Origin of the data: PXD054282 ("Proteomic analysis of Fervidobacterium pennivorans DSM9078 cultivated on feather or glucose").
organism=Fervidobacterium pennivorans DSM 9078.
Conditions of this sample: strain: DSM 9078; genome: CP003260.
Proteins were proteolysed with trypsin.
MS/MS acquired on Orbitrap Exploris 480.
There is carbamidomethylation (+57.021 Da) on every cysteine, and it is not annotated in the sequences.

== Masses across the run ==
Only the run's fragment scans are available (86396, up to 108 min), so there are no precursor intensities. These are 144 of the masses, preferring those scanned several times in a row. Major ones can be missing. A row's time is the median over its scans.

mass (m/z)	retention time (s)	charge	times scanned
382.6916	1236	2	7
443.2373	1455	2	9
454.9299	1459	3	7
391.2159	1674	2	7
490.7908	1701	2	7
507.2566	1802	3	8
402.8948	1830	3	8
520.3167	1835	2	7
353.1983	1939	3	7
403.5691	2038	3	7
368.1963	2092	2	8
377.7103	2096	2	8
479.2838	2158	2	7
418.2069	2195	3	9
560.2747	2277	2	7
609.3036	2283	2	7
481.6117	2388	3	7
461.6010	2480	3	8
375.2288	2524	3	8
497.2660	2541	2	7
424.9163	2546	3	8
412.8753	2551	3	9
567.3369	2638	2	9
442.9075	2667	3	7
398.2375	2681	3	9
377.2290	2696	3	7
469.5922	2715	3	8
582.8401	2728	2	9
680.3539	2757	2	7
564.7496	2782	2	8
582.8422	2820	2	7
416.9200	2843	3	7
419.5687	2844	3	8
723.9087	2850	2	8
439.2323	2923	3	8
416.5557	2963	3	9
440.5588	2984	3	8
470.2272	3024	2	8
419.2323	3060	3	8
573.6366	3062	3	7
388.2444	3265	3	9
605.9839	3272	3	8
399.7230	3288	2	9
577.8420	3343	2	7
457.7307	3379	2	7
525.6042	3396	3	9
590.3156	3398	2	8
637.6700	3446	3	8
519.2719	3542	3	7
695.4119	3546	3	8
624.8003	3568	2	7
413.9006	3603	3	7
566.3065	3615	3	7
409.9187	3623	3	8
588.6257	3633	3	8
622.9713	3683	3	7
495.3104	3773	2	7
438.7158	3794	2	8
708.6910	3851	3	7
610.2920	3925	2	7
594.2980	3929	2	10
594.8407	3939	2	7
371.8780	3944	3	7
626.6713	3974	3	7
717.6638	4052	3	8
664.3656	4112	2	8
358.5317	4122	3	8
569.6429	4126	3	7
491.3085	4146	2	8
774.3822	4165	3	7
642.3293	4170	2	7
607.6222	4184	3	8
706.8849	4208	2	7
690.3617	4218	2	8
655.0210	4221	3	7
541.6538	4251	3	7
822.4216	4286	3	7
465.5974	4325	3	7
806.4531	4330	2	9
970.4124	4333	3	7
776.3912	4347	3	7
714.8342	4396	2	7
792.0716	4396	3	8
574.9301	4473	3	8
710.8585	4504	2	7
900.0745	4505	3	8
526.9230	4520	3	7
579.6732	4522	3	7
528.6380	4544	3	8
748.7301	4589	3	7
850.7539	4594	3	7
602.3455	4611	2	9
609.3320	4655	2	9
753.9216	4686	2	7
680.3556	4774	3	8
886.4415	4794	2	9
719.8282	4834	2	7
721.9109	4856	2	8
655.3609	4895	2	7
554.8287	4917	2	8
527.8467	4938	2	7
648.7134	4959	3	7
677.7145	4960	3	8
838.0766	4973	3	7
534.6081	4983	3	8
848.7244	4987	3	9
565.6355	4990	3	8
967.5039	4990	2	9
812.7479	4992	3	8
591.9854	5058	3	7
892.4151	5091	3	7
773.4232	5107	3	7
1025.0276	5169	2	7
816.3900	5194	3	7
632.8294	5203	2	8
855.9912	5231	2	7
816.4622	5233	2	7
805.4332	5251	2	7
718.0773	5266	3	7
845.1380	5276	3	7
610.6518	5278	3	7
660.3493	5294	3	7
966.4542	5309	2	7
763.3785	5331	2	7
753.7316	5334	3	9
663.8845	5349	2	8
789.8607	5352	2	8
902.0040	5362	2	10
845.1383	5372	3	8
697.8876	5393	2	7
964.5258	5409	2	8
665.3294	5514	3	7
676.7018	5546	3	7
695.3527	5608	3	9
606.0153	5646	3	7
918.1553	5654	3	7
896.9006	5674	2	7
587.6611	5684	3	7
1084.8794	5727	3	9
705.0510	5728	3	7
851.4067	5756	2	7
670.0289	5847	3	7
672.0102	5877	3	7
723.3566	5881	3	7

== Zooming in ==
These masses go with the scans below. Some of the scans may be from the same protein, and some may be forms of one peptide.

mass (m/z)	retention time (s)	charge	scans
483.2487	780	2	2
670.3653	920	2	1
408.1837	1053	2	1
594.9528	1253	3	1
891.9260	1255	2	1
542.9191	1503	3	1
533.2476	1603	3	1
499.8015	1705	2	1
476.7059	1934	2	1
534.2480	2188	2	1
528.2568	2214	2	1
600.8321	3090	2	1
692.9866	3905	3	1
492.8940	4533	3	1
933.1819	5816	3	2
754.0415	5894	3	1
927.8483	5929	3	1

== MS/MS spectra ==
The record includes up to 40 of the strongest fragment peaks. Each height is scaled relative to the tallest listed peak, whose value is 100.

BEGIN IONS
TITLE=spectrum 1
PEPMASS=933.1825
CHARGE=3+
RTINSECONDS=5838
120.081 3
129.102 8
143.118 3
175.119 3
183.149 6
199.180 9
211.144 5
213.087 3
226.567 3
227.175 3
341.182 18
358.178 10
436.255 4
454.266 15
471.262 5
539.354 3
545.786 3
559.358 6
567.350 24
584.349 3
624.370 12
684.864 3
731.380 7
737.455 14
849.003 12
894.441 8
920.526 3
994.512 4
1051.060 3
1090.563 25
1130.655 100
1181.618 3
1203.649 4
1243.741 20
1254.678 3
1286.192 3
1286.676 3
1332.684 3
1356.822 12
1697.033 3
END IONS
Ions assigned:
175.119 → y1 +R
731.380 → y7
894.441 → y8 +Y
1090.563 → y10 +PV
545.786 → y10^2
1203.649 → y11 +L
1332.684 → y12 +E
994.512 → y18^2
1051.060 → y19^2 +I
1286.192 → y23^2
227.175 → b2 +LI
584.349 → b5 +PLM[Oxidation]
199.180 → a2
358.178 → internal-PLM[Oxidation]
471.262 → internal-IPLM[Oxidation]
Top hit: LIPLM[Oxidation]IINALNDKELPVYGTGQNVR
Probability: 0.90
Protein: dTDP-glucose 4,6-dehydratase (Ferpe_1106, H9UCG7)

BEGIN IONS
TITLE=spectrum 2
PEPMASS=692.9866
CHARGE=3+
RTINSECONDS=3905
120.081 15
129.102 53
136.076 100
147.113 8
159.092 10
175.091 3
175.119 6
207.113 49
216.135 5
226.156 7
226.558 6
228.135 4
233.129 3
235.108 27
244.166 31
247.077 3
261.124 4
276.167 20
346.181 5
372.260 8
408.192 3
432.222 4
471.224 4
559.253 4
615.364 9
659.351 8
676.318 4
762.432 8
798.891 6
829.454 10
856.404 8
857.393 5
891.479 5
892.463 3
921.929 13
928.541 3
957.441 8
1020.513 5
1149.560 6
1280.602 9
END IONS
Ions assigned:
147.113 → y1 +K
244.166 → y2 +P
372.260 → y3 +K
615.364 → y5 +GW
762.432 → y6 +F
891.479 → y7 +E
1020.513 → y8 +E
1149.560 → y9 +E
1280.602 → y10 +M
798.891 → y13^2 +TSK
856.404 → y14^2 +D
921.929 → y15^2 +M
957.441 → y16^2 +A
235.108 → b2 +YA
129.102 → y1-18
226.156 → y2-18
207.113 → a2
216.135 → internal-SK
247.077 → internal-MD
120.081 → imm F
136.076 → imm Y
159.092 → imm W
Top hit: YAMDTSKMEEEFGWKPK
Probability: 0.99
Protein: dTDP-glucose 4,6-dehydratase (Ferpe_1106, H9UCG7)

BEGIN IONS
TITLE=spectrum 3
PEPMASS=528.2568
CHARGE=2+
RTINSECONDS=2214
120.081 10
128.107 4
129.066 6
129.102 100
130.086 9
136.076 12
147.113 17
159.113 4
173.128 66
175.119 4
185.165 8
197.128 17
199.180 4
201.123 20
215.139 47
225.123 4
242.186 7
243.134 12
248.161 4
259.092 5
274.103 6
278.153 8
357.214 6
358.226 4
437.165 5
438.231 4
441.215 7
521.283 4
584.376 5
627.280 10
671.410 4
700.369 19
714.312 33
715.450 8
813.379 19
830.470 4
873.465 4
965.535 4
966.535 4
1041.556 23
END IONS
Ions assigned:
147.113 → y1 +K
278.153 → y2 +M
441.215 → y3 +Y
627.280 → y5 +GE
714.312 → y6 +S
813.379 → y7 +V
243.134 → b2 +EI
129.102 → y1-18
130.086 → y1-17
225.123 → b2-18
215.139 → a2
274.103 → internal-SGE
357.214 → internal-IVSG
437.165 → internal-SGEY
136.076 → imm Y
Top hit: EIVSGEYMK
Probability: 0.99
Protein: dTDP-glucose 4,6-dehydratase (Ferpe_1106, H9UCG7)

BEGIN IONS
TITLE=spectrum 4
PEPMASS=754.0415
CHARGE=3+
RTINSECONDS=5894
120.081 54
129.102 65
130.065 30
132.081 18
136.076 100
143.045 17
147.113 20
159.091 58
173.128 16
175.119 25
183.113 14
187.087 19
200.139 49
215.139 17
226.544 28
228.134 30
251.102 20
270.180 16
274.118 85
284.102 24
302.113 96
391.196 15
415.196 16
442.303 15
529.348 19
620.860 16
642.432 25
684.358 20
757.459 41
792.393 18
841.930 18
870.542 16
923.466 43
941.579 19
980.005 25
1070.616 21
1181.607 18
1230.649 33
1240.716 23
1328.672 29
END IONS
Ions assigned:
175.119 → y1 +R
529.348 → y4 +ILQ
642.432 → y5 +I
757.459 → y6 +D
870.542 → y7 +I
941.579 → y8 +A
1070.616 → y9 +E
1230.649 → y10 +C
684.358 → y11^2 +H
792.393 → y13^2 +TD
841.930 → y14^2 +V
923.466 → y15^2 +Y
980.005 → y16^2 +I
302.113 → b2 +DW
415.196 → b3 +I
284.102 → b2-18
274.118 → a2
136.076 → imm Y
159.091 → imm W
Top hit: DWIYVTDHCEAIDIILQR
Probability: 0.99
Protein: dTDP-glucose 4,6-dehydratase (Ferpe_1106, H9UCG7)

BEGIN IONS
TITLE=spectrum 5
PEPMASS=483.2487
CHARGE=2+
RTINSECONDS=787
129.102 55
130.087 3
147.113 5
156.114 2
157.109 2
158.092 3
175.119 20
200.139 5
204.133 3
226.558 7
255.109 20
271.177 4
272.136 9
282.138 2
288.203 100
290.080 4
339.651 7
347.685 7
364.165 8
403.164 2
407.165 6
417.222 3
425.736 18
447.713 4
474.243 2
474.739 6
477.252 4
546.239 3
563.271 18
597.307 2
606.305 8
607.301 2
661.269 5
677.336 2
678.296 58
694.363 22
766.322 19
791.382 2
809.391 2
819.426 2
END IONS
Ions assigned:
175.119 → y1 +R
288.203 → y2 +L
597.307 → y5 +GHD
694.363 → y6 +P
347.685 → y6^2
425.736 → y7^2 +R
272.136 → b2 +DR
563.271 → b5 +PGH
282.138 → b5^2
678.296 → b6 +D
339.651 → b6^2
791.382 → b7 +L
157.109 → y1-18
158.092 → y1-17
271.177 → y2-17
677.336 → y6-17
417.222 → y7-17^2
255.109 → b2-17
546.239 → b5-17
661.269 → b6-17
474.243 → precursor-18^2
474.739 → precursor-17^2
407.165 → internal-PGHD
Top hit: DRPGHDLR
Probability: 0.99
Protein: dTDP-glucose 4,6-dehydratase (Ferpe_1106, H9UCG7)

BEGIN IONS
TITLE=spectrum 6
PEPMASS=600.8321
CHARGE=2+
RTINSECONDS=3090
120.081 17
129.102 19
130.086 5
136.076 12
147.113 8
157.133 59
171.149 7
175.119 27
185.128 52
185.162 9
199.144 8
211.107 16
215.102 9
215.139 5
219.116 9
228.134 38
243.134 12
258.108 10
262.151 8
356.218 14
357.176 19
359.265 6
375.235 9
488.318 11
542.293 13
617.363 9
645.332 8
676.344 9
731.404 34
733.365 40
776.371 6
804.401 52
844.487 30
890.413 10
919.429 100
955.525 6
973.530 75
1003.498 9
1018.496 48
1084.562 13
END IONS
Ions assigned:
175.119 → y1 +R
262.151 → y2 +S
375.235 → y3 +I
488.318 → y4 +I
617.363 → y5 +E
731.404 → y6 +N
844.487 → y7 +I
973.530 → y8 +E
228.134 → b2 +VQ
357.176 → b3 +E
955.525 → y8-18
1084.562 → y9-17
542.293 → y9-18^2
211.107 → b2-17
356.218 → internal-EII
Top hit: VQEINEIISR
Probability: 0.99
Protein: Small redox-active disulfide protein 2 (Ferpe_0571, H9UB11)
Probably co-isolated: ALVDAGCEIVR (2+, m/z 601.81): b2 185.128, y5 676.344, y6 733.365, y7 804.401, y8 919.429, y9 1018.496

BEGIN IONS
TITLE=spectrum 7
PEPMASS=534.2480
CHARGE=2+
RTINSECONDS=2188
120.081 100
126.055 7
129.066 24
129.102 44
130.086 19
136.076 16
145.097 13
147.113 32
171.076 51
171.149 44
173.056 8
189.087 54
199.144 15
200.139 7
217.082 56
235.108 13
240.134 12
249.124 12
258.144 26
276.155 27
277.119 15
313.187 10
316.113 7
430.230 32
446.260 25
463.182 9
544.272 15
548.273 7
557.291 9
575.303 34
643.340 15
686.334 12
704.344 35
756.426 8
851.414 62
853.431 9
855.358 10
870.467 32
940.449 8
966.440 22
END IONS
Ions assigned:
147.113 → y1 +K
276.155 → y2 +E
446.260 → y4 +GI
575.303 → y5 +E
704.344 → y6 +E
851.414 → y7 +F
966.440 → y8 +D
217.082 → b2 +TD
129.102 → y1-18
130.086 → y1-17
258.144 → y2-18
557.291 → y5-18
686.334 → y6-18
189.087 → a2
249.124 → internal-FE-28
277.119 → internal-FE
316.113 → internal-EEG
463.182 → internal-FEEG
120.081 → imm F
Top hit: TDFEEGIEK
Probability: 0.99
Protein: dTDP-glucose 4,6-dehydratase (Ferpe_1106, H9UCG7)

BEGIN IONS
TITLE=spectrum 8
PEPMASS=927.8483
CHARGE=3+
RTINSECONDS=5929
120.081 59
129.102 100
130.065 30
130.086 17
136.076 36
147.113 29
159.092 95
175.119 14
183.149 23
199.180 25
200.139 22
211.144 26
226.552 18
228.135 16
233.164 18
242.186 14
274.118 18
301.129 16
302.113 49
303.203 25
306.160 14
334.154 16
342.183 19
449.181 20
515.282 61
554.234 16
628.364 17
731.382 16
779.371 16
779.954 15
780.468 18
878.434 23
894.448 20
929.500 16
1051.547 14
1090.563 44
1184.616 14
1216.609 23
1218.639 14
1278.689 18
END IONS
Relative to scan 1, the neutral mass is about 16.00 Da lighter. The peaks in common include that scan's y1, y7, y8 and y10.
Ions assigned:
175.119 → y1 +R
731.382 → y7
894.448 → y8 +Y
1090.563 → y10 +PV
199.180 → a2
136.076 → imm Y
Top hit: LIPLMIINALNDKELPVYGTGQNVR
Probability: 0.60
Protein: dTDP-glucose 4,6-dehydratase (Ferpe_1106, H9UCG7), if the peptide is right

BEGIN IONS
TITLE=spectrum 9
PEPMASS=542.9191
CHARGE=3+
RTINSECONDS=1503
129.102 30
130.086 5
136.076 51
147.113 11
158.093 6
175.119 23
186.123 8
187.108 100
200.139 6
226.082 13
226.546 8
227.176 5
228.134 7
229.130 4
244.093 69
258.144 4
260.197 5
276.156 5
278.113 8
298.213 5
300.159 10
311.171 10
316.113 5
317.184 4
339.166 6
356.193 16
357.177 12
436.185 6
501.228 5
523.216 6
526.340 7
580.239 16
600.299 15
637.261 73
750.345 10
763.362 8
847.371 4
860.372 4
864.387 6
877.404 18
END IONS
Ions assigned:
147.113 → y1 +K
276.156 → y2 +E
436.185 → y3 +C
523.216 → y4 +S
580.239 → y5 +G
637.261 → y6 +G
750.345 → y7 +I
864.387 → y8 +N
186.123 → b2 +GK
501.228 → b5 +EGE
600.299 → b6 +V
763.362 → b7 +Y
877.404 → b8 +N
129.102 → y1-18
130.086 → y1-17
258.144 → y2-18
860.372 → b8-17
200.139 → internal-NI-28
228.134 → internal-NI
278.113 → internal-YN
316.113 → internal-EGE
136.076 → imm Y
Top hit: GKEGEVYNIGGSCEK
Probability: 0.99
Protein: dTDP-glucose 4,6-dehydratase (Ferpe_1106, H9UCG7)

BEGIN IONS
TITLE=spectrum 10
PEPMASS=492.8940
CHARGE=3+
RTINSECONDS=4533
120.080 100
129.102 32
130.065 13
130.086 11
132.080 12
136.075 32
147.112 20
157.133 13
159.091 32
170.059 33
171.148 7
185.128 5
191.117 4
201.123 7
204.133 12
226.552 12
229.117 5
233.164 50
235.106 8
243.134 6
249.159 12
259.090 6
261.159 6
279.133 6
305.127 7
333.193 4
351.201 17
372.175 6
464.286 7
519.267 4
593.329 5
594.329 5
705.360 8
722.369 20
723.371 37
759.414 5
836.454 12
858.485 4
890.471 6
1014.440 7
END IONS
Ions assigned:
147.112 → y1 +K
333.193 → y2 +W
519.267 → y3 +W
1014.440 → y7
129.102 → y1-18
130.086 → y1-17
136.075 → imm Y
159.091 → imm W
Top hit: WYLDNEHWWK
Probability: 0.90
Protein: dTDP-glucose 4,6-dehydratase (Ferpe_1106, H9UCG7)

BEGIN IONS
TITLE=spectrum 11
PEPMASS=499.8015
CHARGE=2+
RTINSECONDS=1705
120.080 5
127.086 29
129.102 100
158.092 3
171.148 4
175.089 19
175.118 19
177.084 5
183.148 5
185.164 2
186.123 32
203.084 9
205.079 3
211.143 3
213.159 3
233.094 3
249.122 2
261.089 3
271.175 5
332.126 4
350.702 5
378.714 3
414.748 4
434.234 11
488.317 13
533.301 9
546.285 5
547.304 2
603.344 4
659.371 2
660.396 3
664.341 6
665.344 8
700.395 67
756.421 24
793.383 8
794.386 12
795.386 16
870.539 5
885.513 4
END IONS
Ions assigned:
175.118 → y1 +R
488.317 → y4 +SLI
603.344 → y5 +D
700.395 → y6 +P
350.702 → y6^2
414.748 → y7^2 +K
885.513 → y8 +G
158.092 → y1-17
271.175 → y2-17
Top hit: LGKPDSLIR
Probability: 0.99
Protein: dTDP-glucose 4,6-dehydratase (Ferpe_1106, H9UCG7)
Probably co-isolated: AMEMVSTAR (2+, m/z 498.23): b2 203.084, b3 332.126, y4 434.234, y5 533.301, y6 664.341, y7 793.383

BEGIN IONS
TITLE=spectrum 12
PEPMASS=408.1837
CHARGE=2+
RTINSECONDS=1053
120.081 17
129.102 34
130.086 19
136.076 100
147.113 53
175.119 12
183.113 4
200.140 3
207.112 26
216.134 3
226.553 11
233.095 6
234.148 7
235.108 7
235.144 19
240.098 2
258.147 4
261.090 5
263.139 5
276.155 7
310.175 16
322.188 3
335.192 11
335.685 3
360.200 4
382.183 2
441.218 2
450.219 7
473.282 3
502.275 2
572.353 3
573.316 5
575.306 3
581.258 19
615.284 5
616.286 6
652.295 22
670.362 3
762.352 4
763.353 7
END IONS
Ions assigned:
147.113 → y1 +K
335.192 → y3 +TS
450.219 → y4 +D
581.258 → y5 +M
652.295 → y6 +A
235.108 → b2 +YA
129.102 → y1-18
130.086 → y1-17
216.134 → y2-18
207.112 → a2
136.076 → imm Y
Top hit: YAMDTSK
Probability: 0.99
Protein: dTDP-glucose 4,6-dehydratase (Ferpe_1106, H9UCG7)

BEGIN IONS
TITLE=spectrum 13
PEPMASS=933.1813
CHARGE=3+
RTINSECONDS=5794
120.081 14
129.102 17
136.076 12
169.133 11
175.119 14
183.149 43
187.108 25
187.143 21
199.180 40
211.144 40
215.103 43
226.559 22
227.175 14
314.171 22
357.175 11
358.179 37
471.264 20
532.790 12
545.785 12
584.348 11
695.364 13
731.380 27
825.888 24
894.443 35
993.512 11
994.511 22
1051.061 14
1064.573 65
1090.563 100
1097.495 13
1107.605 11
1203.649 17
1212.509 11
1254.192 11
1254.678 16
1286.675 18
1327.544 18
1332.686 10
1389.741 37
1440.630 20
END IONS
Same precursor as scan 1. The peaks in common include that scan's y7, y8, y10, y10^2, y11, y12, y18^2 and y19^2.
Ions assigned:
175.119 → y1 +R
731.380 → y7
894.443 → y8 +Y
993.512 → y9 +V
1090.563 → y10 +P
545.785 → y10^2
1203.649 → y11 +L
1332.686 → y12 +E
994.511 → y18^2
1051.061 → y19^2 +I
1107.605 → y20^2 +I
227.175 → b2 +LI
584.348 → b5 +PLM[Oxidation]
199.180 → a2
358.179 → internal-PLM[Oxidation]
471.264 → internal-IPLM[Oxidation]
136.076 → imm Y
Top hit: LIPLM[Oxidation]IINALNDKELPVYGTGQNVR
Probability: 0.90
Protein: dTDP-glucose 4,6-dehydratase (Ferpe_1106, H9UCG7)

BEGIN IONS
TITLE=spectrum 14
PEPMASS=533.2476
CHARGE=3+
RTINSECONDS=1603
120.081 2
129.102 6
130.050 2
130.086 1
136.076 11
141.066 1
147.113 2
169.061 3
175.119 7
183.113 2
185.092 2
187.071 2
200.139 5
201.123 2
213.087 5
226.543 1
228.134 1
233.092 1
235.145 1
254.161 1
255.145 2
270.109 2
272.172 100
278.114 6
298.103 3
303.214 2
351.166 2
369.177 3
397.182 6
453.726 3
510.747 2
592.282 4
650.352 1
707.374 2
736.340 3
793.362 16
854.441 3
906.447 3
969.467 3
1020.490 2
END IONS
Ions assigned:
175.119 → y1 +R
303.214 → y2 +K
592.282 → y4 +CE
736.340 → y6 +GS
793.362 → y7 +G
397.182 → y7^2
906.447 → y8 +I
453.726 → y8^2
1020.490 → y9 +N
510.747 → y9^2
187.071 → b2 +EG
169.061 → b2-18
298.103 → b3-18
228.134 → internal-IGG
136.076 → imm Y
Top hit: EGEVYNIGGSCEKR
Probability: 0.99
Protein: dTDP-glucose 4,6-dehydratase (Ferpe_1106, H9UCG7)

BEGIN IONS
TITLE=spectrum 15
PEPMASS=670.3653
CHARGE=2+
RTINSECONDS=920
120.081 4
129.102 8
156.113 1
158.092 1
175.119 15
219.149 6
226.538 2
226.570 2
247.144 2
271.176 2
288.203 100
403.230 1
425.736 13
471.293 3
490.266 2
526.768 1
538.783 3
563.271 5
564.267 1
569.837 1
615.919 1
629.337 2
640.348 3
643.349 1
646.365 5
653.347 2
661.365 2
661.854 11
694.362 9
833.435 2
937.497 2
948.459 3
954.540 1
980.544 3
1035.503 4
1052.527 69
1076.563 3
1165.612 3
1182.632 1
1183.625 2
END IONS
Compared with scan 5, the neutral mass is about 374.23 Da heavier. The peaks in common include that scan's y1, y2, y6 and y7^2. Shifted by that mass, divided by the ion's charge: scan 5's b2 to 646.365 (b5 here), b5 to 937.497 (b8 here), b6 to 1052.527 (b9 here), b6^2 to 526.768 (b9^2 here), b7 to 1165.612 (b10 here).
Ions assigned:
175.119 → y1 +R
288.203 → y2 +L
403.230 → y3 +D
694.362 → y6 +PGH
425.736 → y7^2 +R
247.144 → b2 +FV
490.266 → b4 +KD
646.365 → b5 +R
937.497 → b8 +PGH
1052.527 → b9 +D
526.768 → b9^2
1165.612 → b10 +L
158.092 → y1-17
271.176 → y2-17
833.435 → y7-17
948.459 → y8-17
1076.563 → y9-17
538.783 → y9-17^2
629.337 → b5-17
1035.503 → b9-17
219.149 → a2
661.365 → precursor-18^2
661.854 → precursor-17^2
120.081 → imm F
Top hit: FVKDRPGHDLR
Probability: 0.99
Protein: dTDP-glucose 4,6-dehydratase (Ferpe_1106, H9UCG7)

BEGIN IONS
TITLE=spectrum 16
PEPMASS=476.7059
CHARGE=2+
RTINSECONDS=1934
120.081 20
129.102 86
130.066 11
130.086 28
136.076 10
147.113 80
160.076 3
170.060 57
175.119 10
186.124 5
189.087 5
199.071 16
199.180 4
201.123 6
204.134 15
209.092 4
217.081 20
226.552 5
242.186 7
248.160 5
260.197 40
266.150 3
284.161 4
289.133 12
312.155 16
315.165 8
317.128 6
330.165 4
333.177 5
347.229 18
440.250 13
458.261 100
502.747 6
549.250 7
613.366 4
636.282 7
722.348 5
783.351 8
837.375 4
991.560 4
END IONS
Ions assigned: none
Top hit: unknown

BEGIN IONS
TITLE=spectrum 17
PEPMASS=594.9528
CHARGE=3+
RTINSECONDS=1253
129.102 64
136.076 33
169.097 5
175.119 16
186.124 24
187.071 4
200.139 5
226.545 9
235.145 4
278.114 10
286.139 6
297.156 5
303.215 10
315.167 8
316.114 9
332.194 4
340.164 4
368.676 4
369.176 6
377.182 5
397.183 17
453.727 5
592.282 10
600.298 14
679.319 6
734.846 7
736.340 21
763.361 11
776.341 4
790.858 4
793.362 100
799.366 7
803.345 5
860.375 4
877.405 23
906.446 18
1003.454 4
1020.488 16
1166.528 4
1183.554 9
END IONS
Relative to scan 9, this peptide measures about 156.10 Da heavier. Recurring here: scan 9's b2, b6, b7 and b8. Moved by the same mass: scan 9's y1 to 303.215 (y2 here), y3 to 592.282 (y4 here), y4 to 679.319 (y5 here), y5 to 736.340 (y6 here), y6 to 793.362 (y7 here).
Ions assigned:
175.119 → y1 +R
303.215 → y2 +K
592.282 → y4 +CE
679.319 → y5 +S
340.164 → y5^2
736.340 → y6 +G
368.676 → y6^2
793.362 → y7 +G
397.183 → y7^2
906.446 → y8 +I
453.727 → y8^2
1020.488 → y9 +N
1183.554 → y10 +Y
734.846 → y13^2 +GEV
799.366 → y14^2 +E
186.124 → b2 +GK
315.167 → b3 +E
600.298 → b6 +GEV
763.361 → b7 +Y
877.405 → b8 +N
776.341 → y7-17
1003.454 → y9-17
1166.528 → y10-17
790.858 → y14-17^2
169.097 → b2-17
297.156 → b3-18
860.375 → b8-17
187.071 → internal-EG
278.114 → internal-YN
286.139 → internal-GEV
316.114 → internal-EGE
377.182 → internal-VYN
136.076 → imm Y
Top hit: GKEGEVYNIGGSCEKR
Probability: 0.99
Protein: dTDP-glucose 4,6-dehydratase (Ferpe_1106, H9UCG7)

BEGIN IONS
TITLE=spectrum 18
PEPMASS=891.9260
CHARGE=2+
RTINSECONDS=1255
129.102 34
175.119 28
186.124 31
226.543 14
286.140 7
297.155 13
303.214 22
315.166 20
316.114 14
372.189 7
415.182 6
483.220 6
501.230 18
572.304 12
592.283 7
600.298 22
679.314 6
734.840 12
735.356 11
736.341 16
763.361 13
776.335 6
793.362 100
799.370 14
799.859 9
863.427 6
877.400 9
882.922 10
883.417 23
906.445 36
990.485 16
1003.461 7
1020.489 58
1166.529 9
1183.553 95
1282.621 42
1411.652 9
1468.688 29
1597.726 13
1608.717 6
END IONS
The same neutral mass as scan 17, in a different charge state and at about the same time. The peaks in common include that scan's y5, y6, y7, y8, y9, y10, y13^2 and y14^2.
Ions assigned:
175.119 → y1 +R
303.214 → y2 +K
592.283 → y4 +CE
679.314 → y5 +S
736.341 → y6 +G
793.362 → y7 +G
906.445 → y8 +I
1020.489 → y9 +N
1183.553 → y10 +Y
1282.621 → y11 +V
1411.652 → y12 +E
1468.688 → y13 +G
734.840 → y13^2
1597.726 → y14 +E
799.370 → y14^2
186.124 → b2 +GK
315.166 → b3 +E
372.189 → b4 +G
501.230 → b5 +E
600.298 → b6 +V
763.361 → b7 +Y
877.400 → b8 +N
990.485 → b9 +I
776.335 → y7-17
1003.461 → y9-17
1166.529 → y10-17
297.155 → b3-18
483.220 → b5-18
572.304 → a6
882.922 → precursor-18^2
883.417 → precursor-17^2
286.140 → internal-GEV
316.114 → internal-EGE
415.182 → internal-EGEV
Top hit: GKEGEVYNIGGSCEKR
Probability: 0.99
Protein: dTDP-glucose 4,6-dehydratase (Ferpe_1106, H9UCG7)

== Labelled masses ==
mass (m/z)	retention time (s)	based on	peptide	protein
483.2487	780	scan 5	DRPGHDLR	dTDP-glucose 4,6-dehydratase (H9UCG7)
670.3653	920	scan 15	FVKDRPGHDLR	dTDP-glucose 4,6-dehydratase (H9UCG7)
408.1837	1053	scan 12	YAMDTSK	dTDP-glucose 4,6-dehydratase (H9UCG7)
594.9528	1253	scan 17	GKEGEVYNIGGSCEKR	dTDP-glucose 4,6-dehydratase (H9UCG7)
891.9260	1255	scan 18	GKEGEVYNIGGSCEKR	dTDP-glucose 4,6-dehydratase (H9UCG7)
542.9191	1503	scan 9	GKEGEVYNIGGSCEK	dTDP-glucose 4,6-dehydratase (H9UCG7)
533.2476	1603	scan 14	EGEVYNIGGSCEKR	dTDP-glucose 4,6-dehydratase (H9UCG7)
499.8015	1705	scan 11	LGKPDSLIR	dTDP-glucose 4,6-dehydratase (H9UCG7)
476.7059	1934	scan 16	unknown	-
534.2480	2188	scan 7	TDFEEGIEK	dTDP-glucose 4,6-dehydratase (H9UCG7)
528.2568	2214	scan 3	EIVSGEYMK	dTDP-glucose 4,6-dehydratase (H9UCG7)
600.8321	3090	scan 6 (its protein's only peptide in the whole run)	VQEINEIISR	Small redox-active disulfide protein 2 (H9UB11) (rests on one peptide)
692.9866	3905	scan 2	YAMDTSKMEEEFGWKPK	dTDP-glucose 4,6-dehydratase (H9UCG7)
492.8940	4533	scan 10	WYLDNEHWWK	dTDP-glucose 4,6-dehydratase (H9UCG7)
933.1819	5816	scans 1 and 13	LIPLM[Oxidation]IINALNDKELPVYGTGQNVR	dTDP-glucose 4,6-dehydratase (H9UCG7)
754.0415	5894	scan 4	DWIYVTDHCEAIDIILQR	dTDP-glucose 4,6-dehydratase (H9UCG7)
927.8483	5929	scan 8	LIPLMIINALNDKELPVYGTGQNVR (uncertain)	dTDP-glucose 4,6-dehydratase (H9UCG7), if the peptide is right

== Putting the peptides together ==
- Scans 1, 2, 3, 4, 5, 7, 9, 10, 11, 12, 13, 14, 15, 17 and 18: 13 peptides of dTDP-glucose 4,6-dehydratase (Ferpe_1106, H9UCG7). These scans cover residues 193-251, 263-308 and 312-330 of its 348 residues. Scan 8 may belong here too.